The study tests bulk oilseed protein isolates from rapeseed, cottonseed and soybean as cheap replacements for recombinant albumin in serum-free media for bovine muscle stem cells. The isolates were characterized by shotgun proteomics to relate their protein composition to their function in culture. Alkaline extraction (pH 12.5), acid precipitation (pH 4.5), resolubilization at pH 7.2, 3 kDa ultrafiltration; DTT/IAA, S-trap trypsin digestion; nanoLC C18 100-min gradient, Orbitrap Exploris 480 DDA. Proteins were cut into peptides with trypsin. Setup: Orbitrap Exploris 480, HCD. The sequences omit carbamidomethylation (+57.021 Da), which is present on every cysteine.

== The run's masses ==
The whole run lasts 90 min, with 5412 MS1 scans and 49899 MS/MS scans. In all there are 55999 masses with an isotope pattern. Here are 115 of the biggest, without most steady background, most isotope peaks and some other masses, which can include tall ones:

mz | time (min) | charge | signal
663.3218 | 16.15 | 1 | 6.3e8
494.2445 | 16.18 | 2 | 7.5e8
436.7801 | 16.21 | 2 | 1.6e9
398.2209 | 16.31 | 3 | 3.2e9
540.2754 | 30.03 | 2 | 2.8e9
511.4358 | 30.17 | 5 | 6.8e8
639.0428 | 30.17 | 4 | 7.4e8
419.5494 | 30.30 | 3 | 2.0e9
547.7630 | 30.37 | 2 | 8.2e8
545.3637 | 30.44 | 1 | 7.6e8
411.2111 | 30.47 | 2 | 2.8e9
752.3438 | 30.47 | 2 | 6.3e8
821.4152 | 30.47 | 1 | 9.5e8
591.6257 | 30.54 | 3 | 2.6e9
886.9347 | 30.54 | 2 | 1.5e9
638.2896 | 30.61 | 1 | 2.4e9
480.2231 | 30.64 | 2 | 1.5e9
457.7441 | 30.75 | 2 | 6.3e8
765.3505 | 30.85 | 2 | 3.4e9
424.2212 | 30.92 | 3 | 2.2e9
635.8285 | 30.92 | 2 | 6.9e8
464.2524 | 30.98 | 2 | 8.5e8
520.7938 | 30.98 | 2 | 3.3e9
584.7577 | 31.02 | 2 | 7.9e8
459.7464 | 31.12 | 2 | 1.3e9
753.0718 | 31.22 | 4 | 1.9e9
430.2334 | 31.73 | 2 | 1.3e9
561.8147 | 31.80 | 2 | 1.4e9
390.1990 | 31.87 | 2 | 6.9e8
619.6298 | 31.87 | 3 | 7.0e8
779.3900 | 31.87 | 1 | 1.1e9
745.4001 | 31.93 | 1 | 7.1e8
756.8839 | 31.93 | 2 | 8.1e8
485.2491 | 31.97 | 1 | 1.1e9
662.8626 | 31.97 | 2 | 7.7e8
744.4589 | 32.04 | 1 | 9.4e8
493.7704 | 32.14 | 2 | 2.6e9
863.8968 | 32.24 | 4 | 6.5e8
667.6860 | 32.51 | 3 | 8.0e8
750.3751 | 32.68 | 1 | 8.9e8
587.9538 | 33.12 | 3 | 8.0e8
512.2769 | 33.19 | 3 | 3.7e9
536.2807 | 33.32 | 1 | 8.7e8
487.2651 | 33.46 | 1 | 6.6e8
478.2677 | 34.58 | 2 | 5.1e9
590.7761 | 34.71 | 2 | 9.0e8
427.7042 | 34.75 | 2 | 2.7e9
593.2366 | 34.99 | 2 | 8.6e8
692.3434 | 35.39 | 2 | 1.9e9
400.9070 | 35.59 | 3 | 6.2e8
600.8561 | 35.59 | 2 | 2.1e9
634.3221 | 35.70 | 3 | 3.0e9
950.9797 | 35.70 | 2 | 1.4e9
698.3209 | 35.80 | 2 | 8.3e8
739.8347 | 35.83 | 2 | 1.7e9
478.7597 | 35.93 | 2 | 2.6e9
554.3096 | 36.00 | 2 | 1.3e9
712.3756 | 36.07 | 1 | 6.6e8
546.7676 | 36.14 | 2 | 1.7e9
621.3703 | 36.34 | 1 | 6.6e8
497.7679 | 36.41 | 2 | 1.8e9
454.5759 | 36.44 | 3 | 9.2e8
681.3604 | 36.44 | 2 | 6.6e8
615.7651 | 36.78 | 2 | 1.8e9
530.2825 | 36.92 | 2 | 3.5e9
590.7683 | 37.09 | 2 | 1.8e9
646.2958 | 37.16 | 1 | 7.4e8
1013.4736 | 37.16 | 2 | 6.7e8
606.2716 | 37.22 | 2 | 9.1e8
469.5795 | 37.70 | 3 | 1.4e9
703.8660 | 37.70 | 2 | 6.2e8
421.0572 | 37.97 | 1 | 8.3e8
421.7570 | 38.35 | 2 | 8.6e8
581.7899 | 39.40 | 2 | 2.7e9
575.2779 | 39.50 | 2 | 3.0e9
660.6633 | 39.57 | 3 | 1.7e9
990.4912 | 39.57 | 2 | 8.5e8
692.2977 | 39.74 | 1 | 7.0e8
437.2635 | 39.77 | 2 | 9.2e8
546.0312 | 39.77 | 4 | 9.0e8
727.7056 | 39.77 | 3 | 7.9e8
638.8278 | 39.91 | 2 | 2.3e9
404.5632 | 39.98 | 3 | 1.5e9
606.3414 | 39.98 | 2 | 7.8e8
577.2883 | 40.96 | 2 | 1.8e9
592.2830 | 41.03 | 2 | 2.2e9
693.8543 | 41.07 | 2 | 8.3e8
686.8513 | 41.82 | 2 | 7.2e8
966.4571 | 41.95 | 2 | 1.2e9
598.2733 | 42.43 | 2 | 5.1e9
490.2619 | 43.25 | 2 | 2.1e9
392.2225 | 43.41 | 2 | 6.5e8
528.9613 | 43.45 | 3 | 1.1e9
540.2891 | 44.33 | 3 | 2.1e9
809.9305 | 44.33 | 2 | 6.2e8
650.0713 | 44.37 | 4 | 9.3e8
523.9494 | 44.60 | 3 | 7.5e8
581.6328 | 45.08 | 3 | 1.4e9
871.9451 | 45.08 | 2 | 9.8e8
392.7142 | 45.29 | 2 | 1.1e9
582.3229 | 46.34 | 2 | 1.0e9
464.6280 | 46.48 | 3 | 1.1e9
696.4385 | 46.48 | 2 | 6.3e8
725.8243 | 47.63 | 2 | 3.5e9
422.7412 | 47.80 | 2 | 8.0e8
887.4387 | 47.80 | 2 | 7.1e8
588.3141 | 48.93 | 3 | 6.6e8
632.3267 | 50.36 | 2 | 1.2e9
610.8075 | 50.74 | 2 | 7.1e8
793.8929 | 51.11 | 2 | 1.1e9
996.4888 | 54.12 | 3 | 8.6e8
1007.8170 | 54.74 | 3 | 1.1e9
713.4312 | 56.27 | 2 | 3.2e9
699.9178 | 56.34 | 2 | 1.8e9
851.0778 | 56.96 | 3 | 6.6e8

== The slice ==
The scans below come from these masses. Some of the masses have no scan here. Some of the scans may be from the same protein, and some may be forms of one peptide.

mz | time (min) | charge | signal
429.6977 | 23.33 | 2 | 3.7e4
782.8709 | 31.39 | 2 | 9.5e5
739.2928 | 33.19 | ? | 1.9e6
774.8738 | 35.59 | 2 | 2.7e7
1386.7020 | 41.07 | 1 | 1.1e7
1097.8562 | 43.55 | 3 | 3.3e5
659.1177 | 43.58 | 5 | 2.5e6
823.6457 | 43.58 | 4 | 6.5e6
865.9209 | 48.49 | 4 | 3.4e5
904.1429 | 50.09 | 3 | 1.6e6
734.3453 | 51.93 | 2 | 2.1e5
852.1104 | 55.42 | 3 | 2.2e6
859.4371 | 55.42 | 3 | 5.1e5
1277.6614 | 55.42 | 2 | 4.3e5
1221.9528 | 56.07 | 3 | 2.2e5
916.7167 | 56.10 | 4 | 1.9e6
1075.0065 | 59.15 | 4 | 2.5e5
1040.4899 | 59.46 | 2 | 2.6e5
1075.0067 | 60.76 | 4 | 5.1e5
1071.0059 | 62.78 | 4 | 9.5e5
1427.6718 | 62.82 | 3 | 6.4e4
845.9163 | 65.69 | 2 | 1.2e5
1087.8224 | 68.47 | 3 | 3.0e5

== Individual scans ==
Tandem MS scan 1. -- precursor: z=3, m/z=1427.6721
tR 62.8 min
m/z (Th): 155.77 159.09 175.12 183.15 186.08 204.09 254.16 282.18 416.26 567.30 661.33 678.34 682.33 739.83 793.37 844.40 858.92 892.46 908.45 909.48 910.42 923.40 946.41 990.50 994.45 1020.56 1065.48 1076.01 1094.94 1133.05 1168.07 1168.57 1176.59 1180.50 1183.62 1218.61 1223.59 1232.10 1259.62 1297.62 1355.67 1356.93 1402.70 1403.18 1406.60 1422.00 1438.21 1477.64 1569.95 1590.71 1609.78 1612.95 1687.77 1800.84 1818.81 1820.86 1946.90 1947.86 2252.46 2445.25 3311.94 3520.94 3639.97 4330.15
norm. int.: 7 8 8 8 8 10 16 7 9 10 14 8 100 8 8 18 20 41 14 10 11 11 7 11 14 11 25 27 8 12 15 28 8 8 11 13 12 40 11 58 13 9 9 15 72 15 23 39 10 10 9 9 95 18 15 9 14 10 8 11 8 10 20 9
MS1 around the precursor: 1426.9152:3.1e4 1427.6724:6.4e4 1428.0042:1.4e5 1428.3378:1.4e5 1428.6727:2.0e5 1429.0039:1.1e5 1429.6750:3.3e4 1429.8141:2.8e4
Candidate peptides: {"RPQGQDPIKYGDVFDVYGDLAQMPIAPEDAAMMQSAEAR": "near certain"}
Source protein: SMP domain-containing protein (PM24, I1LE41)
Explained peaks: y1 at 175.12, b2 at 254.16, internal-PIA at 282.18, b5 at 567.30, y6 at 661.33, b12(2+) at 678.34, b6 at 682.33, y16(2+) at 844.40, b15(2+) at 858.92, b8 at 892.46, b16(2+) at 908.45, y8 at 923.40, y9 at 994.45, b9 at 1020.56, y10 at 1065.48, b19(2+) at 1076.01, b21(2+) at 1168.07, b21(2+)+i at 1168.57, y11 at 1180.50, b10 at 1183.62, b22-17(2+) at 1223.59, b22(2+) at 1232.10, b23(2+) at 1297.62, b12 at 1355.67, b25(2+) at 1402.70, y13 at 1406.60, prec-17(3+) at 1422.00, b26(2+) at 1438.21, y14 at 1477.64, y15 at 1590.71, y16 at 1687.77, y17 at 1818.81, y18 at 1946.90

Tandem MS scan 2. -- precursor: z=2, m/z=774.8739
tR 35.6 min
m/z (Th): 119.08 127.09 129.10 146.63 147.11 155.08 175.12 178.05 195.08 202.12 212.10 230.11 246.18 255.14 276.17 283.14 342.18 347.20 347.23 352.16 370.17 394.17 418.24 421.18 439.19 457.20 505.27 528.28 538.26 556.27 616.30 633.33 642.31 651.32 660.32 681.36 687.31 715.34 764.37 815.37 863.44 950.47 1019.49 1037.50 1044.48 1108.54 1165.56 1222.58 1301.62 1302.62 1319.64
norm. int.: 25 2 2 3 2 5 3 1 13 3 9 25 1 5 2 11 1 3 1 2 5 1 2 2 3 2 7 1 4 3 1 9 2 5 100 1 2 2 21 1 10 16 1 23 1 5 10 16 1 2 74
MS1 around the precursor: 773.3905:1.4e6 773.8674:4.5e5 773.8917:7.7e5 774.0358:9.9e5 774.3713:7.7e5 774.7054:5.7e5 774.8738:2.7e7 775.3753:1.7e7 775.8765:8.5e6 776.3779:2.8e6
Candidate peptides: {"TQPGGASSVMQSAATR": "near certain"}
Source protein: SMP domain-containing protein (PM24, I1LE41)
Explained peaks: internal-PG-28 at 127.09, internal-PG at 155.08, y1 at 175.12, a2 at 202.12, b2-18 at 212.10, b2 at 230.11, y2 at 276.17, internal-QPG at 283.14, y3 at 347.20, internal-PGGAS at 370.17, y4 at 418.24, internal-PGGASS at 457.20, y5 at 505.27, y6-17 at 616.30, y6 at 633.33, y14-18(2+) at 651.32, y14(2+) at 660.32, y15-18(2+) at 715.34, y7 at 764.37, y8 at 863.44, y9 at 950.47, y10-18 at 1019.49, y10 at 1037.50, b11 at 1044.48, y11 at 1108.54, y12 at 1165.56, y13 at 1222.58, y14-18 at 1301.62, y14-17 at 1302.62, y14 at 1319.64

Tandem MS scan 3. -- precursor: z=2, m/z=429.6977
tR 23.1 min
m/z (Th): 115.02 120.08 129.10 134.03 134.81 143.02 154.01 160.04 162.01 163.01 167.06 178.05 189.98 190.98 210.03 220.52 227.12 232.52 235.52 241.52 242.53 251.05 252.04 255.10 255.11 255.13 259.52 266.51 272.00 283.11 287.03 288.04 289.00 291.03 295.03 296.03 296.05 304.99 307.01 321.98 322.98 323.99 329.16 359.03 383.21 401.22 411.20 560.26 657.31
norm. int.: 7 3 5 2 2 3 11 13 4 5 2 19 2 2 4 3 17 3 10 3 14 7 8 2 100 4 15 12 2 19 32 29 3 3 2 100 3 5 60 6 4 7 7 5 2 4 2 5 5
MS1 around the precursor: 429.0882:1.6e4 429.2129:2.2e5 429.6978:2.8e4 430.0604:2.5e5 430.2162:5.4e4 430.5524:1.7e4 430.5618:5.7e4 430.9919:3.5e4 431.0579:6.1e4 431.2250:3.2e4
Candidate peptides: no peptide assigned

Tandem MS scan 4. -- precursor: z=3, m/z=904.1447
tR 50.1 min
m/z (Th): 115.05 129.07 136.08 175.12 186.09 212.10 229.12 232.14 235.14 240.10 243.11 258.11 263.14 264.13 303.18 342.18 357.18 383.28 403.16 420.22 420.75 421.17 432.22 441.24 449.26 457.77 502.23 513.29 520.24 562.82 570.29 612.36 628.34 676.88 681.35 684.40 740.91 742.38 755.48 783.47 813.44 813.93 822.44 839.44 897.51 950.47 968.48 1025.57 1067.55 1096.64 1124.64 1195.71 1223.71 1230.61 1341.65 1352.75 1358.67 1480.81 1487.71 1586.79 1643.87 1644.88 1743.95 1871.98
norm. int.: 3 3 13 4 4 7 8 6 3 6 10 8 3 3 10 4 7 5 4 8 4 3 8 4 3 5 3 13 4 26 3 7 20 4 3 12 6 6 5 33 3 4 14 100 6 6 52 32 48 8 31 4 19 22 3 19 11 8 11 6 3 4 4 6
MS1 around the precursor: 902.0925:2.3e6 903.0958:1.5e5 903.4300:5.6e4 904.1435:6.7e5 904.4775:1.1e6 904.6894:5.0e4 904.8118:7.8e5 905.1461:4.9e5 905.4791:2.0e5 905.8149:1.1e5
Candidate peptides: {"RIITEAVGGQVVEQYVEPNPVEAGR": "near certain"}
Source protein: SMP domain-containing protein (PM24, I1LE41)
Explained peaks: internal-GG at 115.05, internal-AG at 129.07, imm. Y at 136.08, y1 at 175.12, internal-GQ at 186.09, internal-PN at 212.10, internal-VE at 229.12, y2 at 232.14, internal-YV-28 at 235.14, internal-EQ-18 at 240.10, internal-GGQ at 243.11, internal-EQ at 258.11, internal-YV at 263.14, y3 at 303.18, internal-VGGQ at 342.18, internal-VEQ at 357.18, b3 at 383.28, internal-EQY-18 at 403.16, y8(2+) at 420.22, b8(2+) at 420.75, internal-EQY at 421.17, y4 at 432.22, b9(2+) at 449.26, b10(2+) at 513.29, internal-VEQY at 520.24, b11(2+) at 562.82, b12(2+) at 612.36, y6 at 628.34, b13(2+) at 676.88, b6 at 684.40, b14(2+) at 740.91, y7 at 742.38, a7 at 755.48, b7 at 783.47, b15-18(2+) at 813.44, b15-18(2+)+i at 813.93, b15(2+) at 822.44, y8 at 839.44, b9 at 897.51, y9-18 at 950.47, y9 at 968.48, b10 at 1025.57, y10 at 1067.55, a11 at 1096.64, b11 at 1124.64, a12 at 1195.71, b12 at 1223.71, y11 at 1230.61, y12-17 at 1341.65, b13 at 1352.75, y12 at 1358.67, b14 at 1480.81, y13 at 1487.71, y14 at 1586.79, b15 at 1643.87, b15+i at 1644.88, b17 at 1871.98

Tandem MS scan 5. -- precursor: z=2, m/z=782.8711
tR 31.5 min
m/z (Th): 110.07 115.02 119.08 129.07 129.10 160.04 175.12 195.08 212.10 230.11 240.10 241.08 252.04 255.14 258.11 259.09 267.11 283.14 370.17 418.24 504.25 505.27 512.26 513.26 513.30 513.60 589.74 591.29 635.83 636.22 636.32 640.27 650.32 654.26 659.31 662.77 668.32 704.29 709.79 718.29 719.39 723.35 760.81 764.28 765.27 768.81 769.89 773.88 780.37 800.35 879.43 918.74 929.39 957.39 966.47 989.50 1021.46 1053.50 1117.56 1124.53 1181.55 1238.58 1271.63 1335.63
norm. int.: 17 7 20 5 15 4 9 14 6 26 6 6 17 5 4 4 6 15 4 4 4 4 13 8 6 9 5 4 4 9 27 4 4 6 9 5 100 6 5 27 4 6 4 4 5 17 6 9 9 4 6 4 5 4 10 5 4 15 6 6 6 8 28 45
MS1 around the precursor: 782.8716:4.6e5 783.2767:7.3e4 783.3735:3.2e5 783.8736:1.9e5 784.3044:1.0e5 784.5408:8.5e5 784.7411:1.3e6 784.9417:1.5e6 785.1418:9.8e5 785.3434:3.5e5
Relative to scan 2, this peptide measures about 15.99 Da heavier. Recurring here: that scan's b2, y1, y4 and y5. Shifted by that mass: scan 2's y7 to 780.37, y8 to 879.43, y9 to 966.47, y10 to 1053.50, y11 to 1124.53.
Candidate peptides: {"TQPGGASSVM[+15.9949]QSAATR": "near certain"}
Source protein: SMP domain-containing protein (PM24, I1LE41)
Explained peaks: internal-GA at 129.07, y1 at 175.12, b2-18 at 212.10, b2 at 230.11, internal-QPG at 283.14, internal-PGGAS at 370.17, y4 at 418.24, y5 at 505.27, y12(2+) at 591.29, y14-64(2+) at 636.32, y14-18(2+) at 659.31, y14(2+) at 668.32, y15-18(2+) at 723.35, y7 at 780.37, y8 at 879.43, y9 at 966.47, y10-64 at 989.50, y10 at 1053.50, y12-64 at 1117.56, y11 at 1124.53, y12 at 1181.55, y13 at 1238.58, y14-64 at 1271.63, y14 at 1335.63

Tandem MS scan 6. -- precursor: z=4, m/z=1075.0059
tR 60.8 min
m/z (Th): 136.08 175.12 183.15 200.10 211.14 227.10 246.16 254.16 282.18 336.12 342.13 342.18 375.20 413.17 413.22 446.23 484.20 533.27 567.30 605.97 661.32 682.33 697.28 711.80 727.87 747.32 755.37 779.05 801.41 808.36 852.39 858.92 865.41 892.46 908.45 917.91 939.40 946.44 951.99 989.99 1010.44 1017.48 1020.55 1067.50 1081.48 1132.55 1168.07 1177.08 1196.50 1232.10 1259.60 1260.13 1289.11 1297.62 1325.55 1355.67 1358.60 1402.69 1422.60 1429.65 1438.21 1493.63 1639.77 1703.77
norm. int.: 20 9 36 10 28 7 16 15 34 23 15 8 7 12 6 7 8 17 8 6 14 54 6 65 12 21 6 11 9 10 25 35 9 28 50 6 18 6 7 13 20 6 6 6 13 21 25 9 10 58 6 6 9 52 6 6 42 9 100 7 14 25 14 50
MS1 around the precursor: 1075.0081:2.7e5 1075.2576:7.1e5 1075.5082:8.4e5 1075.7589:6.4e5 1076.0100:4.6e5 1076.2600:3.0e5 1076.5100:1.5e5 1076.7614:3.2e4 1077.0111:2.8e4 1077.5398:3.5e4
Relative to scan 1, the neutral mass is about 16.00 Da heavier. The peaks in common include scan 1's b16(2+), b21(2+), b22(2+), b23(2+), b25(2+), b26(2+), y1 and y6. Shifted by that mass: scan 1's y8 to 939.40, y9 to 1010.44, y10 to 1081.48, y11 to 1196.50, y13 to 1422.60.
Candidate peptides: {"RPQGQDPIKYGDVFDVYGDLAQMPIAPEDAAMM[+15.9949]QSAEAR": "very likely"}
Source protein: SMP domain-containing protein (PM24, I1LE41)
Explained peaks: imm. Y at 136.08, y1 at 175.12, internal-PI-28 at 183.15, internal-AQ at 200.10, internal-PI at 211.14, internal-PE at 227.10, y2 at 246.16, b2 at 254.16, internal-PIA at 282.18, internal-YGD at 336.12, internal-PED at 342.13, internal-MPI at 342.18, y3 at 375.20, internal-APED at 413.17, internal-MPIA at 413.22, y4 at 446.23, internal-PEDAA at 484.20, y5 at 533.27, b5 at 567.30, b16(3+) at 605.97, y6 at 661.32, b6 at 682.33, y13(2+) at 711.80, b13(2+) at 727.87, y14(2+) at 747.32, b20(3+) at 755.37, b21(3+) at 779.05, b14(2+) at 801.41, y7 at 808.36, y16(2+) at 852.39, b15(2+) at 858.92, b8 at 892.46, b16(2+) at 908.45, y17(2+) at 917.91, y8 at 939.40, y9-64 at 946.44, b17(2+) at 989.99, y9 at 1010.44, y10-64 at 1017.48, b9 at 1020.55, b19-17(2+) at 1067.50, y10 at 1081.48, b20(2+) at 1132.55, b21(2+) at 1168.07, y11 at 1196.50, b22(2+) at 1232.10, b23-17(2+) at 1289.11, b23(2+) at 1297.62, y12 at 1325.55, b12 at 1355.67, y13-64 at 1358.60, b25(2+) at 1402.69, y13 at 1422.60, b26(2+) at 1438.21, y14 at 1493.63, y16-64 at 1639.77, y16 at 1703.77

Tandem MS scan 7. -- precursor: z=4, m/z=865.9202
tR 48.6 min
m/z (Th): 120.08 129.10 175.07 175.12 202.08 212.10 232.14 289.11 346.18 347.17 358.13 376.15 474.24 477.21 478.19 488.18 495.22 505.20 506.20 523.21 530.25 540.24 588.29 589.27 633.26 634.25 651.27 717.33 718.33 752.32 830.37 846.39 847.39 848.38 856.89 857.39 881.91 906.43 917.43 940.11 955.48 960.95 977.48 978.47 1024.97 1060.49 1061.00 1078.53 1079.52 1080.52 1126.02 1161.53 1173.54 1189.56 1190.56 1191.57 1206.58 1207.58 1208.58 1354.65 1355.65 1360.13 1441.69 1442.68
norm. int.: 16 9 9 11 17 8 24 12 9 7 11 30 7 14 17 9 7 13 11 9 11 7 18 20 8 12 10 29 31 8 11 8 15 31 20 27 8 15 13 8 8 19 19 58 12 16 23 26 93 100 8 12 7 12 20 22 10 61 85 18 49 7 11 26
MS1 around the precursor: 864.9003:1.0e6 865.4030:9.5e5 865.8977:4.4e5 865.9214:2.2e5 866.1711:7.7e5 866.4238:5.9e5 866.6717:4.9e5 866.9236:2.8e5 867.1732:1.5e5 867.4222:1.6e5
Candidate peptides: {"ATGSNVITPGGLAAMAQSAAAYNADCKHDQDKVK": "very likely"}
Source protein: SMP domain-containing protein (PM24, I1LE41)
Explained peaks: y1-18 at 129.10, b3-18 at 212.10, b6 at 530.25, y14(2+) at 846.39, y15(2+) at 881.91, y26(3+) at 906.43, y16(2+) at 917.43, y27(3+) at 940.11, b11 at 955.48, y17(2+) at 960.95, y18(2+) at 1024.97, y19(2+) at 1060.49, y19(2+)+i at 1061.00, y20(2+) at 1126.02, y21(2+) at 1161.53
Likely also present: SSNSFQTLFENQNGR (2+), giving b2 at 175.07, y1 at 175.12, y2 at 232.14, b3 at 289.11, y3 at 346.18, b4 at 376.15, y4 at 474.24, b5 at 523.21, y5 at 588.29, b6 at 651.27, y6 at 717.33, b7 at 752.32, y8 at 977.48, y9 at 1078.53, y10 at 1206.58

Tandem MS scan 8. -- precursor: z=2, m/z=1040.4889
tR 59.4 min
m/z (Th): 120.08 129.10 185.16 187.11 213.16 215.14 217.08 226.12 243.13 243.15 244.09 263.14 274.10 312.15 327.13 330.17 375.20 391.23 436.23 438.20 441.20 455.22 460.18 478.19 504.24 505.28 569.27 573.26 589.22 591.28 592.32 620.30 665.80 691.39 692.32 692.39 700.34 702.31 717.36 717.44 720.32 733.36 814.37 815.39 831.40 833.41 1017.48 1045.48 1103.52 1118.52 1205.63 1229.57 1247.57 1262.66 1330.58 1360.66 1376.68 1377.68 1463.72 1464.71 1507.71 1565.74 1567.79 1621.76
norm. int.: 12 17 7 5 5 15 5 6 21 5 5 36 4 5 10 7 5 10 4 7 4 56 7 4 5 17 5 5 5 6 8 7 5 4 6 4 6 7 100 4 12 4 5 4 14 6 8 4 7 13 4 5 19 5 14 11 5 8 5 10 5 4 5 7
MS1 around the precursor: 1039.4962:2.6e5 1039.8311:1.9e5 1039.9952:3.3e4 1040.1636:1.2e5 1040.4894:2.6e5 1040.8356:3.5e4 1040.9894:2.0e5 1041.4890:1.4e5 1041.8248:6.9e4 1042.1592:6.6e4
Candidate peptides: {"IVDQCSN[+0.9840]GGLDLDVGVFNR picked at isotope +1": "toss-up", "IVDQ[+0.9840]CSN[+0.9840]GGLDLDVGVFNR": "long shot"}
Source protein: Wound-induced protein (WIN, Q02243), if the peptide is right
Explained peaks (top candidate): imm. F at 120.08, a2 at 185.16, b2 at 213.16, y3 at 436.23, y5 at 592.32, y6 at 691.39, y6+i at 692.39, y13 at 1376.68, y13+i at 1377.68, y14 at 1463.72, y14+i at 1464.71

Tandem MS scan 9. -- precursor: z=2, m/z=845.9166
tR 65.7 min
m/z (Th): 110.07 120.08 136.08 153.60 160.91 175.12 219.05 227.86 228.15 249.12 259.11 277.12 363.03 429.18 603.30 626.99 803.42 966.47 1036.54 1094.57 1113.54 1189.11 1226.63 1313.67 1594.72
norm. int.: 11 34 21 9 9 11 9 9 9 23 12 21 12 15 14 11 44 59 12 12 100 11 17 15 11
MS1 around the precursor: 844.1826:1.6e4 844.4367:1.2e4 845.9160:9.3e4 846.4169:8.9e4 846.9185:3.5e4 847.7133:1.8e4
Candidate peptides: {"EFTSLFYSLQNWR": "near certain"}
Source protein: EF-hand domain-containing protein (LOC100787885, I1LA46)
Explained peaks: imm. F at 120.08, imm. Y at 136.08, y1 at 175.12, a2 at 249.12, b2-18 at 259.11, b2 at 277.12, y4 at 603.30, y6 at 803.42, y7 at 966.47, y8 at 1113.54, y9 at 1226.63, y10 at 1313.67

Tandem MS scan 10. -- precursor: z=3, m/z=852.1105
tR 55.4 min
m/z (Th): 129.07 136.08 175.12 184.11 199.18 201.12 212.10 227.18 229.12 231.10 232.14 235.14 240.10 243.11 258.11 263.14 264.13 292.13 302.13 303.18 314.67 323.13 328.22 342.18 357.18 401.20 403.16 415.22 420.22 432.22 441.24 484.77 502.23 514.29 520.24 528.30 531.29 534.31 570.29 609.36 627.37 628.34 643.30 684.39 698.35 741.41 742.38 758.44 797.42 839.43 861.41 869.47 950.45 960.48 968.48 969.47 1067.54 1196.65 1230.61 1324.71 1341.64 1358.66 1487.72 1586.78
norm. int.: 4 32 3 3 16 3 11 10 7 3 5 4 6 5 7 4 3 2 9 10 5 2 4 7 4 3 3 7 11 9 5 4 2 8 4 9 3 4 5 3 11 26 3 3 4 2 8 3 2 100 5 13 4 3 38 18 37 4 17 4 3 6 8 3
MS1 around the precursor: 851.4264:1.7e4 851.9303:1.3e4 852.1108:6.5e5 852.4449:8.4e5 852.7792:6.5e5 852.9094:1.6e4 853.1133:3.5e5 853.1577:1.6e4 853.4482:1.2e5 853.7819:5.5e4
Against scan 4, the neutral mass is about 156.10 Da lighter. The peaks in common include scan 4's y8, y8(2+), y9, y10, y11, y12, y13 and y14. Moved by the same mass: scan 4's b3 to 227.18 (b2 here), b6 to 528.30 (b5 here), b7 to 627.37 (b6 here), b9 to 741.41 (b8 here), b10 to 869.47 (b9 here).
Candidate peptides: {"IITEAVGGQVVEQYVEPNPVEAGR": "near certain"}
Source protein: SMP domain-containing protein (PM24, I1LE41)
Explained peaks: internal-AG at 129.07, imm. Y at 136.08, y1 at 175.12, internal-PN-28 at 184.11, a2 at 199.18, internal-VE-28 at 201.12, internal-PN at 212.10, b2 at 227.18, internal-VE at 229.12, internal-TE at 231.10, y2 at 232.14, internal-YV-28 at 235.14, internal-EQ-18 at 240.10, internal-GGQ at 243.11, internal-EQ at 258.11, internal-YV at 263.14, internal-QY-28 at 264.13, internal-QY at 292.13, internal-TEA at 302.13, y3 at 303.18, y6(2+) at 314.67, b3 at 328.22, internal-VGGQ at 342.18, internal-VEQ at 357.18, internal-TEAV at 401.20, internal-ITEA at 415.22, y8(2+) at 420.22, y4 at 432.22, internal-VEQY at 520.24, b5 at 528.30, y5 at 531.29, b6-18 at 609.36, b6 at 627.37, y6 at 628.34, b7 at 684.39, b8 at 741.41, y7 at 742.38, y8 at 839.43, b9 at 869.47, y9 at 968.48, y10 at 1067.54, b12 at 1196.65, y11 at 1230.61, b13 at 1324.71, y12-17 at 1341.64, y12 at 1358.66, y13 at 1487.72, y14 at 1586.78

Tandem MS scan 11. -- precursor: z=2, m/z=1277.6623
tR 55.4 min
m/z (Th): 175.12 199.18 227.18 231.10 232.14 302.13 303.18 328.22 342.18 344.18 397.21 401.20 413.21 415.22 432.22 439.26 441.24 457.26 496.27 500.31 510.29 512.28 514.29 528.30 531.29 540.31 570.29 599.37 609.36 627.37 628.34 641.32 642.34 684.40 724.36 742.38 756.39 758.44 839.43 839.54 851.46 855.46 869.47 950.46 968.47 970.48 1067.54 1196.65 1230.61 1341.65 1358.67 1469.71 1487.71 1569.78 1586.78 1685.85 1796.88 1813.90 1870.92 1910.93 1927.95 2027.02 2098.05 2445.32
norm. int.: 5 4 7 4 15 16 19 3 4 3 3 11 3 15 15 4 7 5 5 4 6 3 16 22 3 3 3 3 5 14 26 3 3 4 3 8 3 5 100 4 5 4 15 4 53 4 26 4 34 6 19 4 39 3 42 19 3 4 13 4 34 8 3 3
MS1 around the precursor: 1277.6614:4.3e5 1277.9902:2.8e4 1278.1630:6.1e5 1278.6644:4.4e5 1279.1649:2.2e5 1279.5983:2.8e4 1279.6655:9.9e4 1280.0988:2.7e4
Same neutral mass as scan 10, in a different charge state and at about the same time. The peaks in common include that scan's y6, y7, y8, y10, y11, y12, y13 and y14.
Candidate peptides: {"IITEAVGGQVVEQYVEPNPVEAGR": "near certain"}
Source protein: SMP domain-containing protein (PM24, I1LE41)
Explained peaks: y1 at 175.12, a2 at 199.18, b2 at 227.18, internal-TE at 231.10, y2 at 232.14, internal-TEA at 302.13, y3 at 303.18, b3 at 328.22, internal-VGGQ at 342.18, internal-ITE at 344.18, internal-PVEA at 397.21, internal-TEAV at 401.20, internal-ITEA at 415.22, y4 at 432.22, b4-18 at 439.26, b4 at 457.26, a5 at 500.31, b5-18 at 510.29, b5 at 528.30, y5 at 531.29, a6 at 599.37, b6-18 at 609.36, b6 at 627.37, y6 at 628.34, b7 at 684.40, y7 at 742.38, y8 at 839.43, b9-18 at 851.46, b9 at 869.47, y9-18 at 950.46, y10 at 1067.54, b12 at 1196.65, y11 at 1230.61, y12-17 at 1341.65, y12 at 1358.67, y13-18 at 1469.71, y13 at 1487.71, y14 at 1586.78, y15 at 1685.85, y16-17 at 1796.88, y16 at 1813.90, y17 at 1870.92, y18-17 at 1910.93, y18 at 1927.95, y19 at 2027.02, y20 at 2098.05

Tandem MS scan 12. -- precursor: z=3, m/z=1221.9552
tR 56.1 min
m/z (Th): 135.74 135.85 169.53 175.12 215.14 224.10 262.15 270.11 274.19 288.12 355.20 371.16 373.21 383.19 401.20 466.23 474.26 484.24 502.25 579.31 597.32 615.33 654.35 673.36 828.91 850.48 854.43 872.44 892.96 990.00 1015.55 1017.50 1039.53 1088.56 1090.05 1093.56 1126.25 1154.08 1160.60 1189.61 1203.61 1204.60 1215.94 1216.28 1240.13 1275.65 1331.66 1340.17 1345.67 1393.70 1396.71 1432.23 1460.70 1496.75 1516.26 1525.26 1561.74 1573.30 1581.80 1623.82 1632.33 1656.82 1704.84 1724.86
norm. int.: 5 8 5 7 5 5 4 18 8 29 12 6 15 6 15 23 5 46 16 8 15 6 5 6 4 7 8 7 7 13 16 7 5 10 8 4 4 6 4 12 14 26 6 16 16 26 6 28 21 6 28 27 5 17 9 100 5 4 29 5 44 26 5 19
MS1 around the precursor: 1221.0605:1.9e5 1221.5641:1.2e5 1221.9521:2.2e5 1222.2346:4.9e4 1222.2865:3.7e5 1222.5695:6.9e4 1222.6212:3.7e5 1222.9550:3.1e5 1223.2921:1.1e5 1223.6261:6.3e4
Candidate peptides: {"ESAITIGEALEATAQTVGHKPVDQSDASAIQAAEVR": "near certain"}
Source protein: SMP domain-containing protein (PM24, I1LE41)
Explained peaks: y1 at 175.12, internal-IT at 215.14, b3-18 at 270.11, y2 at 274.19, b3 at 288.12, a4 at 373.21, b4-18 at 383.19, b4 at 401.20, a5 at 474.26, b5-18 at 484.24, b5 at 502.25, b6-18 at 597.32, b6 at 615.33, b7-18 at 654.35, y6 at 673.36, y16(2+) at 828.91, b9-18 at 854.43, b9 at 872.44, y17(2+) at 892.96, y19(2+) at 990.00, y10 at 1015.55, y20(2+) at 1039.53, y21(2+) at 1090.05, y33(3+) at 1126.25, y22(2+) at 1154.08, y23(2+) at 1189.61, prec-18(3+) at 1215.94, prec-17(3+) at 1216.28, y24(2+) at 1240.13, y25(2+) at 1275.65, y26-17(2+) at 1331.66, y26(2+) at 1340.17, y13 at 1345.67, y27(2+) at 1396.71, y28(2+) at 1432.23, y14 at 1460.70, y29(2+) at 1496.75, y30-18(2+) at 1516.26, y30(2+) at 1525.26, y31-17(2+) at 1573.30, y31(2+) at 1581.80, y32-17(2+) at 1623.82, y32(2+) at 1632.33, y16 at 1656.82, b18-18 at 1724.86

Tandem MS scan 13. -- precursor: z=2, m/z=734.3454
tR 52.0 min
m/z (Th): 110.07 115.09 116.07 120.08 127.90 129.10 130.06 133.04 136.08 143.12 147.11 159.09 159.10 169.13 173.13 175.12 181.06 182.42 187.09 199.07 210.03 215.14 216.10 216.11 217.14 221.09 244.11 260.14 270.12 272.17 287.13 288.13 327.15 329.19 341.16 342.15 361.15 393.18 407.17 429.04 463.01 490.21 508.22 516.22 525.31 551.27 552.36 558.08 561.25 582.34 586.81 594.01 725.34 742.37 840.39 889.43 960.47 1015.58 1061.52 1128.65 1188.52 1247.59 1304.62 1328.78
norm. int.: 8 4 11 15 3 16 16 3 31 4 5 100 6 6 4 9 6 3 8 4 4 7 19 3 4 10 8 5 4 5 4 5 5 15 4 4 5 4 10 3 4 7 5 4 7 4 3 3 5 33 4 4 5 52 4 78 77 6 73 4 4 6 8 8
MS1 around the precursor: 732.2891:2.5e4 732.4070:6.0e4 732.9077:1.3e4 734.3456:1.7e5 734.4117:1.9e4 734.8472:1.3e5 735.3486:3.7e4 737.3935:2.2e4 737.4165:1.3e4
Candidate peptides: {"YGWTAFCGPVGPR": "near certain"}
Source protein: Wound-induced protein (WIN, Q02243)
Explained peaks: imm. F at 120.08, imm. C(cam) at 133.04, imm. Y at 136.08, imm. W at 159.09, y1 at 175.12, b2 at 221.09, internal-GW at 244.11, internal-WT-28 at 260.14, internal-WT-18 at 270.12, y2 at 272.17, internal-WT at 288.13, y3 at 329.19, b3 at 407.17, b4-18 at 490.21, b4 at 508.22, y5 at 525.31, b5-18 at 561.25, y6 at 582.34, prec-18(2+) at 725.34, y7 at 742.37, y8 at 889.43, y9 at 960.47, y10 at 1061.52, y11 at 1247.59, y12 at 1304.62

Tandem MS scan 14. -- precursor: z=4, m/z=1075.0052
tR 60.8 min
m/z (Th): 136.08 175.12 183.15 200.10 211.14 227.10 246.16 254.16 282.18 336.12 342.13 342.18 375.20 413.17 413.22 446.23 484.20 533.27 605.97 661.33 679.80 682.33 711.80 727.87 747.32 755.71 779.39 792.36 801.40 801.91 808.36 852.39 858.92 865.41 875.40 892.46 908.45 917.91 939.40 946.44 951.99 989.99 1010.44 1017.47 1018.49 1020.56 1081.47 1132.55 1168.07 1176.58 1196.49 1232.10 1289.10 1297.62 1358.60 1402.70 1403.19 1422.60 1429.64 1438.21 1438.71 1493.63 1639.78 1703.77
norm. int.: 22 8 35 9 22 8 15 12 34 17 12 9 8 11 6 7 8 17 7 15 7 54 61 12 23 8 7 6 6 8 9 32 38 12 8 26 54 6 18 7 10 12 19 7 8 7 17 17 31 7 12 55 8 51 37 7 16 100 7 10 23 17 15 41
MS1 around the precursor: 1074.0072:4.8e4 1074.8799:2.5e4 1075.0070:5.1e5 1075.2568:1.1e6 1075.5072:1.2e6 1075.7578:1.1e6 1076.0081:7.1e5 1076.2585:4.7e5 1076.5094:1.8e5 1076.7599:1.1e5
Same precursor as scan 6 and at about the same time. A modification may sit on another residue here, which would move the fragments between the two sites. Recurring here: that scan's y11, y13, y13(2+), y14, y14(2+), y16, y16(2+) and y17(2+).
Candidate peptides: {"RPQGQDPIKYGDVFDVYGDLAQMPIAPEDAAM[+15.9949]MQSAEAR": "toss-up", "RPQGQDPIKYGDVFDVYGDLAQMPIAPEDAAMM[+15.9949]QSAEAR": "toss-up"}
Source protein: SMP domain-containing protein (PM24, I1LE41)
Explained peaks (top candidate): imm. Y at 136.08, y1 at 175.12, internal-PI-28 at 183.15, internal-AQ at 200.10, internal-PI at 211.14, internal-PE at 227.10, y2 at 246.16, b2 at 254.16, internal-PIA at 282.18, internal-YGD at 336.12, internal-PED at 342.13, internal-MPI at 342.18, y3 at 375.20, internal-APED at 413.17, internal-MPIA at 413.22, y4 at 446.23, internal-PEDAA at 484.20, y5 at 533.27, b16(3+) at 605.97, y6 at 661.33, y13-64(2+) at 679.80, b6 at 682.33, y13(2+) at 711.80, b13(2+) at 727.87, y14(2+) at 747.32, y7 at 792.36, b14(2+) at 801.40, b14(2+)+i at 801.91, y16(2+) at 852.39, b15(2+) at 858.92, b23(3+) at 865.41, y8-64 at 875.40, b8 at 892.46, b16(2+) at 908.45, y17(2+) at 917.91, y8 at 939.40, y9-64 at 946.44, b17(2+) at 989.99, y9 at 1010.44, y10-64 at 1017.47, b18(2+) at 1018.49, b9 at 1020.56, y10 at 1081.47, b20(2+) at 1132.55, b21(2+) at 1168.07, y11 at 1196.49, b22(2+) at 1232.10, b23-17(2+) at 1289.10, b23(2+) at 1297.62, y13-64 at 1358.60, b25(2+) at 1402.70, b25(2+)+i at 1403.19, y13 at 1422.60, b26(2+) at 1438.21, b26(2+)+i at 1438.71, y14 at 1493.63, y16-64 at 1639.78, y16 at 1703.77

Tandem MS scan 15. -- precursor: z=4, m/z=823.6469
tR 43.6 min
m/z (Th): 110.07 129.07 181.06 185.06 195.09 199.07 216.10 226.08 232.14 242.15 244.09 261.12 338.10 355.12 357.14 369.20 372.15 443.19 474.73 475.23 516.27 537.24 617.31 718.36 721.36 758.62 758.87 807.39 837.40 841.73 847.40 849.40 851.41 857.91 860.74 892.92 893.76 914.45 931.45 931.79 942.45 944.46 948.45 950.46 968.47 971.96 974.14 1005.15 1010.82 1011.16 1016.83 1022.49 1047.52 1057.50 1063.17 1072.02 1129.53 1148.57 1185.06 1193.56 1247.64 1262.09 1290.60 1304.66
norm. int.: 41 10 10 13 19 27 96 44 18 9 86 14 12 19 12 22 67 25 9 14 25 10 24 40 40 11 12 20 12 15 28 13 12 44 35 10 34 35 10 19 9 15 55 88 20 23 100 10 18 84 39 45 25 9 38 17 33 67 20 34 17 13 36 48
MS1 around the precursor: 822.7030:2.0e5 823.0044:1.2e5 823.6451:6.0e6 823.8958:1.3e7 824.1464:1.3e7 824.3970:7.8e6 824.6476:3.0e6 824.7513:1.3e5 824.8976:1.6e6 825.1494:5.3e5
Candidate peptides: {"NEQAGLVGHQDVTDITGDHGVTVTETTFHGR": "near certain"}
Source protein: SMP domain-containing protein (PM24, I1LE41)
Explained peaks: imm. H at 110.07, internal-AG at 129.07, internal-GH at 195.09, a2 at 216.10, b2-18 at 226.08, y2 at 232.14, internal-AGL at 242.15, b2 at 244.09, b3-17 at 355.12, y3 at 369.20, b3 at 372.15, b4 at 443.19, y8(2+) at 474.73, y4 at 516.27, y5 at 617.31, y6 at 718.36, y13(2+) at 721.36, y15(2+) at 807.39, y23(3+) at 841.73, y7 at 847.40, y16-17(2+) at 849.40, y16(2+) at 857.91, y24(3+) at 860.74, y25(3+) at 893.76, y17(2+) at 914.45, y26(3+) at 931.45, y26(3+)+i at 931.79, y8 at 948.45, y27(3+) at 950.46, y18(2+) at 971.96, y28(3+) at 974.14, y29(3+) at 1016.83, y19(2+) at 1022.49, y9 at 1047.52, y20(2+) at 1072.02, y21(2+) at 1129.53, y10 at 1148.57, y22-17(2+) at 1185.06, y22(2+) at 1193.56, y11 at 1247.64, y23(2+) at 1262.09, y24(2+) at 1290.60, y12 at 1304.66

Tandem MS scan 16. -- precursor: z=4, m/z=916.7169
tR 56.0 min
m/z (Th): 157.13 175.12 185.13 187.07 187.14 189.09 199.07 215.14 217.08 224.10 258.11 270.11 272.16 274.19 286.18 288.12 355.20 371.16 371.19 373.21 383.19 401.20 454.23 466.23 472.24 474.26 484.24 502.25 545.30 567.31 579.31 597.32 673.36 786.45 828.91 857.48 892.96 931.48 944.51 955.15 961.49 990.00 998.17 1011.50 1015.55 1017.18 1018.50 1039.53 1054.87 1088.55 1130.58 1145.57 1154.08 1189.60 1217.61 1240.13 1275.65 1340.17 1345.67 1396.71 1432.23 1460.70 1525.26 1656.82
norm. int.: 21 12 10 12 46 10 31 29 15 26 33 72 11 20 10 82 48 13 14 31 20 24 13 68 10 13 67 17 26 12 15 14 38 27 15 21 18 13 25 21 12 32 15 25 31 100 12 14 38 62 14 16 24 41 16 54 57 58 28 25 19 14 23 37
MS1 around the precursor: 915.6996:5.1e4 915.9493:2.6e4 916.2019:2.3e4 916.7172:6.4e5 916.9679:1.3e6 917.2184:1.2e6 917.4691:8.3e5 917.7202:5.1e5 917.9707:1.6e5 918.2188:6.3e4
The same neutral mass as scan 12, in a different charge state and at about the same time. The peaks in common include scan 12's y22(2+), y23(2+), y24(2+), y25(2+), y26(2+), y27(2+), y28(2+) and y30(2+).
Candidate peptides: {"ESAITIGEALEATAQTVGHKPVDQSDASAIQAAEVR": "near certain"}
Source protein: SMP domain-containing protein (PM24, I1LE41)
Explained peaks: internal-AI-28 at 157.13, y1 at 175.12, internal-AI at 185.13, internal-GE at 187.07, internal-IT-28 at 187.14, a2 at 189.09, b2-18 at 199.07, internal-IT at 215.14, b2 at 217.08, internal-GEA at 258.11, b3-18 at 270.11, internal-SAI at 272.16, y2 at 274.19, internal-AIT at 286.18, b3 at 288.12, internal-IGEA at 371.19, a4 at 373.21, b4-18 at 383.19, b4 at 401.20, y4 at 474.26, b5-18 at 484.24, b5 at 502.25, y5 at 545.30, b6-18 at 597.32, y6 at 673.36, y7 at 786.45, y16(2+) at 828.91, y8 at 857.48, y17(2+) at 892.96, y27(3+) at 931.48, y9 at 944.51, y28(3+) at 955.15, y18(2+) at 961.49, y19(2+) at 990.00, y29(3+) at 998.17, y10 at 1015.55, y30(3+) at 1017.18, y20(2+) at 1039.53, y31(3+) at 1054.87, y32(3+) at 1088.55, y11 at 1130.58, y22-17(2+) at 1145.57, y22(2+) at 1154.08, y23(2+) at 1189.60, y12 at 1217.61, y24(2+) at 1240.13, y25(2+) at 1275.65, y26(2+) at 1340.17, y13 at 1345.67, y27(2+) at 1396.71, y28(2+) at 1432.23, y14 at 1460.70, y30(2+) at 1525.26, y16 at 1656.82

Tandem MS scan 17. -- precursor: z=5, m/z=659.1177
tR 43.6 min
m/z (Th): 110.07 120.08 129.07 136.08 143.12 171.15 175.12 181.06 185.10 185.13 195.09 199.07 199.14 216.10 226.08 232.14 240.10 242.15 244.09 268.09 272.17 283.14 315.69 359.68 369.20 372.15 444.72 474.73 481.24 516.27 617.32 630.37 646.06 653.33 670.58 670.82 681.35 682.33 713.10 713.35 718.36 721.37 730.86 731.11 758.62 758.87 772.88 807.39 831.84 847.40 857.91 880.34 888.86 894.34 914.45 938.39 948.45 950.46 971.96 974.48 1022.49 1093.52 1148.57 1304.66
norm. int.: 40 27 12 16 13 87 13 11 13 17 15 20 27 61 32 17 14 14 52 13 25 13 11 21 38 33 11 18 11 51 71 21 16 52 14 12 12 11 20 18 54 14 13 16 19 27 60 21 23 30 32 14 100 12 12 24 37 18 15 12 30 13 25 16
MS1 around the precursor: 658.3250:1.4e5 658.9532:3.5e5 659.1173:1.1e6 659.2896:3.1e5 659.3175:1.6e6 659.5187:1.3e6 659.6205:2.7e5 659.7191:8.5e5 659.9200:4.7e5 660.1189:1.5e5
The same neutral mass as scan 15, in a different charge state and at about the same time. Recurring here: that scan's y12, y13(2+), y15(2+), y16(2+), y17(2+), y18(2+), y19(2+) and y27(3+).
Candidate peptides: {"NEQAGLVGHQDVTDITGDHGVTVTETTFHGR": "near certain"}
Source protein: SMP domain-containing protein (PM24, I1LE41)
Explained peaks: imm. H at 110.07, imm. F at 120.08, internal-AG at 129.07, y1 at 175.12, y3(2+) at 185.10, internal-GH at 195.09, a2 at 216.10, b2-18 at 226.08, y2 at 232.14, internal-AGL at 242.15, b2 at 244.09, y7(3+) at 283.14, y6(2+) at 359.68, y3 at 369.20, b3 at 372.15, b9-18(2+) at 444.72, y8(2+) at 474.73, y13(3+) at 481.24, y4 at 516.27, y5 at 617.32, y6 at 718.36, y13(2+) at 721.37, y15(2+) at 807.39, y7 at 847.40, y16(2+) at 857.91, y17(2+) at 914.45, y8 at 948.45, y27(3+) at 950.46, y18(2+) at 971.96, y19(2+) at 1022.49, y10 at 1148.57, y12 at 1304.66

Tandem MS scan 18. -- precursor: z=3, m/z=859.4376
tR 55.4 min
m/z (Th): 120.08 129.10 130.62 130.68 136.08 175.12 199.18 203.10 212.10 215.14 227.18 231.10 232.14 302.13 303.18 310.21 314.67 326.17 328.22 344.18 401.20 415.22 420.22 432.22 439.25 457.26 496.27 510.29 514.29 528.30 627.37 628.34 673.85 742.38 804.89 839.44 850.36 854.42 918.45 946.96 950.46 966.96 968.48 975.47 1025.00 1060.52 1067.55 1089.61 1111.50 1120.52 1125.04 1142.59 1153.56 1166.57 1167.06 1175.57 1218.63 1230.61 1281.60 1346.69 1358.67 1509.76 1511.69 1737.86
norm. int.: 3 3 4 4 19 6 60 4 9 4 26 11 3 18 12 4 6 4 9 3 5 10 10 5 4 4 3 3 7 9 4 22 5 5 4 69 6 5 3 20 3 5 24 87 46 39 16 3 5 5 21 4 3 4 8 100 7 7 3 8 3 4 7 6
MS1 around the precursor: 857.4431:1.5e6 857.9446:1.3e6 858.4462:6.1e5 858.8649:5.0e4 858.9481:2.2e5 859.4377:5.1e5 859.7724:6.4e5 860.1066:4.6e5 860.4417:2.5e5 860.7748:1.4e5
Compared with scan 11, this peptide measures about 21.98 Da heavier. Shared peaks include that scan's y3, y4, y6, y7, y8, y10, y11 and y12. Shifted by that mass: that scan's b12 to 1218.63.
Candidate peptides: {"IITEAVGGQVVEQYVEPNPVEAGR with a sodium ion in place of a proton (+21.982 Da); the site is not settled": "very likely"}
Source protein: SMP domain-containing protein (PM24, I1LE41)
Explained peaks: imm. Y at 136.08, y1 at 175.12, a2 at 199.18, internal-TE-28 at 203.10, internal-PN at 212.10, internal-IT at 215.14, b2 at 227.18, internal-TE at 231.10, y2 at 232.14, internal-TEA at 302.13, y3 at 303.18, b3-18 at 310.21, y6(2+) at 314.67, internal-VEP at 326.17, b3 at 328.22, internal-ITE at 344.18, internal-TEAV at 401.20, internal-ITEA at 415.22, y8(2+) at 420.22, y4 at 432.22, b4-18 at 439.25, b4 at 457.26, b5-18 at 510.29, b5 at 528.30, b6 at 627.37, y6 at 628.34, y7 at 742.38, y14(2+) at 804.89, y8 at 839.44, y15(2+) at 854.42, y16(2+) at 918.45, y17(2+) at 946.96, y9-18 at 950.46, y18-17(2+) at 966.96, y9 at 968.48, y18(2+) at 975.47, y19(2+) at 1025.00, y20(2+) at 1060.52, y10 at 1067.55, y21(2+) at 1125.04, y22-18(2+) at 1166.57, y22-17(2+) at 1167.06, y22(2+) at 1175.57, b12 at 1218.63, y11 at 1230.61, b13 at 1346.69, y12 at 1358.67, b14 at 1509.76, b16 at 1737.86

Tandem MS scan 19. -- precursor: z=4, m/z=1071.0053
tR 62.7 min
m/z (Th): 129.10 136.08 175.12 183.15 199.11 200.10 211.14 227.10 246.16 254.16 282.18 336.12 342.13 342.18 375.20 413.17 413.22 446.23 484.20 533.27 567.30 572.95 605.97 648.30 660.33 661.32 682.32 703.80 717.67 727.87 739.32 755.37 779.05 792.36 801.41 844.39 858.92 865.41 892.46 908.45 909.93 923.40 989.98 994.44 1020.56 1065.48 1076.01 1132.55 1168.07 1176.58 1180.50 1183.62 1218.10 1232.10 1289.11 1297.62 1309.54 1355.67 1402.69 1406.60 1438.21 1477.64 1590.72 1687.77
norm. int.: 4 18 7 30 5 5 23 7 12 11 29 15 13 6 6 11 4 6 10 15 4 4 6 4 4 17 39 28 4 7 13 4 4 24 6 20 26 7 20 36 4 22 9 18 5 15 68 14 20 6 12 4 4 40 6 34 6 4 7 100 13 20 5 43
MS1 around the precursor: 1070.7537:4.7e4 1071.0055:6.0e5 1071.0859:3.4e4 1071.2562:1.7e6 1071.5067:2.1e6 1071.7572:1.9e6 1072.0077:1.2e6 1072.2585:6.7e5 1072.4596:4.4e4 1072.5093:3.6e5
The same neutral mass as scan 1, at another charge and at about the same time. Shared peaks include that scan's y9, y10, y11, y13, y14, y15, y16 and y16(2+).
Candidate peptides: {"RPQGQDPIKYGDVFDVYGDLAQMPIAPEDAAMMQSAEAR": "near certain"}
Source protein: SMP domain-containing protein (PM24, I1LE41)
Explained peaks: imm. Y at 136.08, y1 at 175.12, internal-PI-28 at 183.15, internal-PE-28 at 199.11, internal-AQ at 200.10, internal-PI at 211.14, internal-PE at 227.10, y2 at 246.16, b2 at 254.16, internal-PIA at 282.18, internal-YGD at 336.12, internal-PED at 342.13, internal-MPI at 342.18, y3 at 375.20, internal-APED at 413.17, internal-MPIA at 413.22, y4 at 446.23, internal-PEDAA at 484.20, y5 at 533.27, b5 at 567.30, b15(3+) at 572.95, b16(3+) at 605.97, b17(3+) at 660.33, y6 at 661.32, b6 at 682.32, y13(2+) at 703.80, b19(3+) at 717.67, b13(2+) at 727.87, y14(2+) at 739.32, b20(3+) at 755.37, b21(3+) at 779.05, y7 at 792.36, b14(2+) at 801.41, y16(2+) at 844.39, b15(2+) at 858.92, b23(3+) at 865.41, b8 at 892.46, b16(2+) at 908.45, y8 at 923.40, b17(2+) at 989.98, y9 at 994.44, b9 at 1020.56, y10 at 1065.48, b19(2+) at 1076.01, b20(2+) at 1132.55, b21(2+) at 1168.07, y11 at 1180.50, b10 at 1183.62, b22(2+) at 1232.10, b23-17(2+) at 1289.11, b23(2+) at 1297.62, y12 at 1309.54, b12 at 1355.67, b25(2+) at 1402.69, y13 at 1406.60, b26(2+) at 1438.21, y14 at 1477.64, y15 at 1590.72, y16 at 1687.77

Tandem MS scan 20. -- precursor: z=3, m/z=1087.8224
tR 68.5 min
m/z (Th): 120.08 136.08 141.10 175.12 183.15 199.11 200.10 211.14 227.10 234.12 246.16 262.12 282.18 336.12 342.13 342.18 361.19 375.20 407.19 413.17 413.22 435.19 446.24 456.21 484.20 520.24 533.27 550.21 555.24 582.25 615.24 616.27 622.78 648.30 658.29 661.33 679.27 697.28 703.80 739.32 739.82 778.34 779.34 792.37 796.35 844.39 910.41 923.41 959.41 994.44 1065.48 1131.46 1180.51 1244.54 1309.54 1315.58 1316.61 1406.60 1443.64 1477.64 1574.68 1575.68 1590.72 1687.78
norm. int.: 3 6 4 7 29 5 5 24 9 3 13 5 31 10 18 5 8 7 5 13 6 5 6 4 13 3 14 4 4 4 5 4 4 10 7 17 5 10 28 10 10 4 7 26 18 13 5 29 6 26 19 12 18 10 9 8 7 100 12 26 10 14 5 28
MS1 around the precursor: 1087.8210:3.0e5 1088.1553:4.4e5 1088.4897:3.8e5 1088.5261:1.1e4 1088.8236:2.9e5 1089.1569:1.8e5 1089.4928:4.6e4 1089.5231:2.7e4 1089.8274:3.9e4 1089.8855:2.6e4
Relative to scan 19, the neutral mass is about 1019.55 Da lighter. Shared peaks include scan 19's y12, y13, y13(2+), y14, y14(2+), y15, y16 and y16(2+). Shifted by that mass: scan 19's b12 to 336.12 (b3 here).
Candidate peptides: {"YGDVFDVYGDLAQMPIAPEDAAMMQSAEAR": "near certain"}
Source protein: SMP domain-containing protein (PM24, I1LE41)
Explained peaks: imm. F at 120.08, imm. Y at 136.08, y1 at 175.12, internal-PI-28 at 183.15, internal-PE-28 at 199.11, internal-AQ at 200.10, internal-PI at 211.14, internal-PE at 227.10, y2 at 246.16, internal-PIA at 282.18, b3 at 336.12, internal-PED at 342.13, internal-MPI at 342.18, y3 at 375.20, a4 at 407.19, internal-APED at 413.17, internal-MPIA at 413.22, b4 at 435.19, y4 at 446.24, internal-PEDAA at 484.20, y5 at 533.27, b5 at 582.25, internal-PEDAAM at 615.24, y6 at 661.33, b6-18 at 679.27, b6 at 697.28, y13(2+) at 703.80, y14(2+) at 739.32, y14(2+)+i at 739.82, b7-18 at 778.34, y7 at 792.37, b7 at 796.35, y16(2+) at 844.39, y8 at 923.41, b8 at 959.41, y9 at 994.44, y10 at 1065.48, b10 at 1131.46, y11 at 1180.51, b11 at 1244.54, y12 at 1309.54, b12 at 1315.58, y13 at 1406.60, b13 at 1443.64, y14 at 1477.64, b14 at 1574.68, b14+i at 1575.68, y15 at 1590.72, y16 at 1687.78

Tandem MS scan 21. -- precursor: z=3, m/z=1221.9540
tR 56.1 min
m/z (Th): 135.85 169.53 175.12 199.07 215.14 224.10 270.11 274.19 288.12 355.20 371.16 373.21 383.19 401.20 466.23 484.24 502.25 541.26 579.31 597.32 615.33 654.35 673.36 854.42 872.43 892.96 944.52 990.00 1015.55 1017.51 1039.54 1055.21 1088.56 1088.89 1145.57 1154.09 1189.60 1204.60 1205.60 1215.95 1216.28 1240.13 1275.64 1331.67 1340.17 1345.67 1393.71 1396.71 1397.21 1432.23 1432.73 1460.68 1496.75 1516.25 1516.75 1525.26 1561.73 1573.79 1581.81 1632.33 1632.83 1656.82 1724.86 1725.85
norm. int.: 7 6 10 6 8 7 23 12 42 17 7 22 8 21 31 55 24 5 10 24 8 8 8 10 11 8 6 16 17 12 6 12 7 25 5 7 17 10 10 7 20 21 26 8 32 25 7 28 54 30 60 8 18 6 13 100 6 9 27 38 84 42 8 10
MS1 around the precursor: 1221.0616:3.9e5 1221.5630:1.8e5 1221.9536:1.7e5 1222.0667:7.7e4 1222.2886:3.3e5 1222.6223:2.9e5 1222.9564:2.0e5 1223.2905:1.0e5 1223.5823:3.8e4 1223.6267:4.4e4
The same neutral mass as scan 16, at another charge and at about the same time. Shared peaks include that scan's y22(2+), y23(2+), y24(2+), y25(2+), y26(2+), y27(2+), y28(2+) and y30(2+).
Candidate peptides: {"ESAITIGEALEATAQTVGHKPVDQSDASAIQAAEVR": "near certain"}
Source protein: SMP domain-containing protein (PM24, I1LE41)
Explained peaks: y1 at 175.12, b2-18 at 199.07, internal-IT at 215.14, b3-18 at 270.11, y2 at 274.19, b3 at 288.12, a4 at 373.21, b4-18 at 383.19, b4 at 401.20, b5-18 at 484.24, b5 at 502.25, b6-18 at 597.32, b6 at 615.33, b7-18 at 654.35, y6 at 673.36, b9-18 at 854.42, b9 at 872.43, y17(2+) at 892.96, y9 at 944.52, y19(2+) at 990.00, y10 at 1015.55, y20(2+) at 1039.54, y22-17(2+) at 1145.57, y22(2+) at 1154.09, y23(2+) at 1189.60, prec-18(3+) at 1215.95, prec-17(3+) at 1216.28, y24(2+) at 1240.13, y25(2+) at 1275.64, y26-17(2+) at 1331.67, y26(2+) at 1340.17, y13 at 1345.67, y27(2+) at 1396.71, y27(2+)+i at 1397.21, y28(2+) at 1432.23, y28(2+)+i at 1432.73, y14 at 1460.68, y29(2+) at 1496.75, y30-18(2+) at 1516.25, y30-17(2+) at 1516.75, y30(2+) at 1525.26, y31(2+) at 1581.81, y32(2+) at 1632.33, y32(2+)+i at 1632.83, y16 at 1656.82, b18-18 at 1724.86, b18-17 at 1725.85

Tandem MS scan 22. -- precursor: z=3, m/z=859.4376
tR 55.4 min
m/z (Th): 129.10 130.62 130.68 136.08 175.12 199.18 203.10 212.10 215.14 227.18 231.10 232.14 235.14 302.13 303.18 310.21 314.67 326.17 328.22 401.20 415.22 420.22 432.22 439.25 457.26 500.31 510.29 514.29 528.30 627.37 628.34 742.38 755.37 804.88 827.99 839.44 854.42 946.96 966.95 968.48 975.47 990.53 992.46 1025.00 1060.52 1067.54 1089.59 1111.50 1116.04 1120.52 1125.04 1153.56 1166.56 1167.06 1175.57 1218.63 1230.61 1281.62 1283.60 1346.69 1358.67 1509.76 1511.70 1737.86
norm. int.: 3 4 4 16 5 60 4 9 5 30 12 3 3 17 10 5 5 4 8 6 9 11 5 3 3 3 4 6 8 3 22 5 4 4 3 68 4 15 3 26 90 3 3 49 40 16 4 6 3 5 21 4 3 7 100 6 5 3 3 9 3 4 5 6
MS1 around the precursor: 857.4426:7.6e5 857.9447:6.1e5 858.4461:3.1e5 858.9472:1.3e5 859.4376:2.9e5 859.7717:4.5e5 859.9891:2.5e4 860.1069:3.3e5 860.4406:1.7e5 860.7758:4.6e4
The same precursor as scan 18 and at about the same time. The peaks in common include scan 18's y14(2+), y15(2+), y17(2+), y18(2+), y19(2+), y20(2+), y21(2+) and y22(2+).
Candidate peptides: {"IITEAVGGQVVEQYVEPNPVEAGR, carrying a sodium ion in place of a proton (+21.982 Da) at an undetermined site": "very likely"}
Source protein: SMP domain-containing protein (PM24, I1LE41)
Explained peaks: imm. Y at 136.08, y1 at 175.12, a2 at 199.18, internal-TE-28 at 203.10, internal-PN at 212.10, internal-IT at 215.14, b2 at 227.18, internal-TE at 231.10, y2 at 232.14, internal-TEA at 302.13, y3 at 303.18, b3-18 at 310.21, y6(2+) at 314.67, internal-VEP at 326.17, b3 at 328.22, internal-TEAV at 401.20, internal-ITEA at 415.22, y8(2+) at 420.22, y4 at 432.22, b4-18 at 439.25, b4 at 457.26, a5 at 500.31, b5-18 at 510.29, b5 at 528.30, b6 at 627.37, y6 at 628.34, y7 at 742.38, y14(2+) at 804.88, y8 at 839.44, y15(2+) at 854.42, y17(2+) at 946.96, y18-17(2+) at 966.95, y9 at 968.48, y18(2+) at 975.47, y19(2+) at 1025.00, y20(2+) at 1060.52, y10 at 1067.54, y21-18(2+) at 1116.04, y21(2+) at 1125.04, y22-18(2+) at 1166.56, y22-17(2+) at 1167.06, y22(2+) at 1175.57, b12 at 1218.63, y11 at 1230.61, b13 at 1346.69, y12 at 1358.67, b14 at 1509.76, b16 at 1737.86

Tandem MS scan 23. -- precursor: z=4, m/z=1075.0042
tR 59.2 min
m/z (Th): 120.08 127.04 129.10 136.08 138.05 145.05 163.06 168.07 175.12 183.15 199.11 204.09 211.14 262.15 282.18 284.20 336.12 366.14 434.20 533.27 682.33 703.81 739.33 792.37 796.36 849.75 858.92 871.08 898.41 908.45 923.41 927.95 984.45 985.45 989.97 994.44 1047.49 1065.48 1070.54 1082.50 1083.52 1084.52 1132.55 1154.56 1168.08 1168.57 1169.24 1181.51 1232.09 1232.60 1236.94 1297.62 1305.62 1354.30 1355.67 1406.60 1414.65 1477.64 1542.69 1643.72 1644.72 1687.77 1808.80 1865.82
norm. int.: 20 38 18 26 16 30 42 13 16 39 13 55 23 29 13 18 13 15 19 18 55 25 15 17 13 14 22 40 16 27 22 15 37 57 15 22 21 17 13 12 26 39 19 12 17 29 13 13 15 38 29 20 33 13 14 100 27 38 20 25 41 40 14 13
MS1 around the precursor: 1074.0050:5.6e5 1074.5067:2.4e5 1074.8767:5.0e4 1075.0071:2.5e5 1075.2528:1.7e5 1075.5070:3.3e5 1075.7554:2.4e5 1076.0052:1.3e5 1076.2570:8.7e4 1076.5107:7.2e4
The same precursor as scan 6, but 2 min earlier. A modification may sit on another residue here, which would move the fragments between the two sites. The peaks in common include scan 6's b15(2+), b16(2+), b17(2+), b20(2+), b21(2+), b22(2+), y1 and y5.
Candidate peptides: {"RPQGQDPIKYGDVFDVYGDLAQM[+15.9949]PIAPEDAAMMQSAEAR": "very likely"}
Source protein: SMP domain-containing protein (PM24, I1LE41)
Explained peaks: imm. F at 120.08, imm. Y at 136.08, y1 at 175.12, internal-PIA at 282.18, internal-YGD at 336.12, y5 at 533.27, b6 at 682.33, y13(2+) at 703.81, y14(2+) at 739.33, y7 at 792.37, b15(2+) at 858.92, b16(2+) at 908.45, y8 at 923.41, b17(2+) at 989.97, y9 at 994.44, y10 at 1065.48, b20(2+) at 1132.55, b21(2+) at 1168.08, b21(2+)+i at 1168.57, b22(2+) at 1232.09, b22(2+)+i at 1232.60, b23(2+) at 1305.62, b12 at 1355.67, y13 at 1406.60, y14 at 1477.64, y16 at 1687.77, y34(2+) at 1865.82

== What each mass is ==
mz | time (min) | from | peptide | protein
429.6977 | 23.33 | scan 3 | no label | -
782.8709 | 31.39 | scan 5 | TQPGGASSVM[+15.9949]QSAATR | PM24
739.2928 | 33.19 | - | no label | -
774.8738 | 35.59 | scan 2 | TQPGGASSVMQSAATR | PM24
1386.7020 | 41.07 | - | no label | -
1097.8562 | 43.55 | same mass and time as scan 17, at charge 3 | NEQAGLVGHQDVTDITGDHGVTVTETTFHGR | PM24
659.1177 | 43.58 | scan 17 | NEQAGLVGHQDVTDITGDHGVTVTETTFHGR | PM24
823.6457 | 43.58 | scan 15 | NEQAGLVGHQDVTDITGDHGVTVTETTFHGR | PM24
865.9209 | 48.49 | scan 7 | ATGSNVITPGGLAAMAQSAAAYNADCKHDQDKVK | PM24
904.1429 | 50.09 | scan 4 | RIITEAVGGQVVEQYVEPNPVEAGR | PM24
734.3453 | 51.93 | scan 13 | YGWTAFCGPVGPR | WIN
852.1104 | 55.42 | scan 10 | IITEAVGGQVVEQYVEPNPVEAGR | PM24
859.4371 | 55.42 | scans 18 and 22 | IITEAVGGQVVEQYVEPNPVEAGR and a sodium ion in place of a proton (+21.982 Da), position not fixed by the fragments | PM24
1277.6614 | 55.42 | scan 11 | IITEAVGGQVVEQYVEPNPVEAGR | PM24
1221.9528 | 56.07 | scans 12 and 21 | ESAITIGEALEATAQTVGHKPVDQSDASAIQAAEVR | PM24
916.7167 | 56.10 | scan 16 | ESAITIGEALEATAQTVGHKPVDQSDASAIQAAEVR | PM24
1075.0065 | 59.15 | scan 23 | RPQGQDPIKYGDVFDVYGDLAQM[+15.9949]PIAPEDAAMMQSAEAR | PM24
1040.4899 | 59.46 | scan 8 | IVDQCSN[+0.9840]GGLDLDVGVFNR picked at isotope +1 (only a guess) | WIN, if the peptide is right
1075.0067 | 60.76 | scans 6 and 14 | RPQGQDPIKYGDVFDVYGDLAQMPIAPEDAAMM[+15.9949]QSAEAR | PM24
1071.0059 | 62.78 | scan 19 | RPQGQDPIKYGDVFDVYGDLAQMPIAPEDAAMMQSAEAR | PM24
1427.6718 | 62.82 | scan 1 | RPQGQDPIKYGDVFDVYGDLAQMPIAPEDAAMMQSAEAR | PM24
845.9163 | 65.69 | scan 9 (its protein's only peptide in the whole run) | EFTSLFYSLQNWR | EF-hand domain-containing protein (I1LA46) (rests on one peptide)
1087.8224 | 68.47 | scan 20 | YGDVFDVYGDLAQMPIAPEDAAMMQSAEAR | PM24

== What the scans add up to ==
- Scans 1, 2, 4, 5, 6, 7, 10, 11, 12, 14, 15, 16, 17, 18, 19, 20, 21, 22 and 23: 8 peptides of SMP domain-containing protein (PM24, I1LE41). These scans cover residues 8-46, 51-122 and 128-197 of its 256 residues.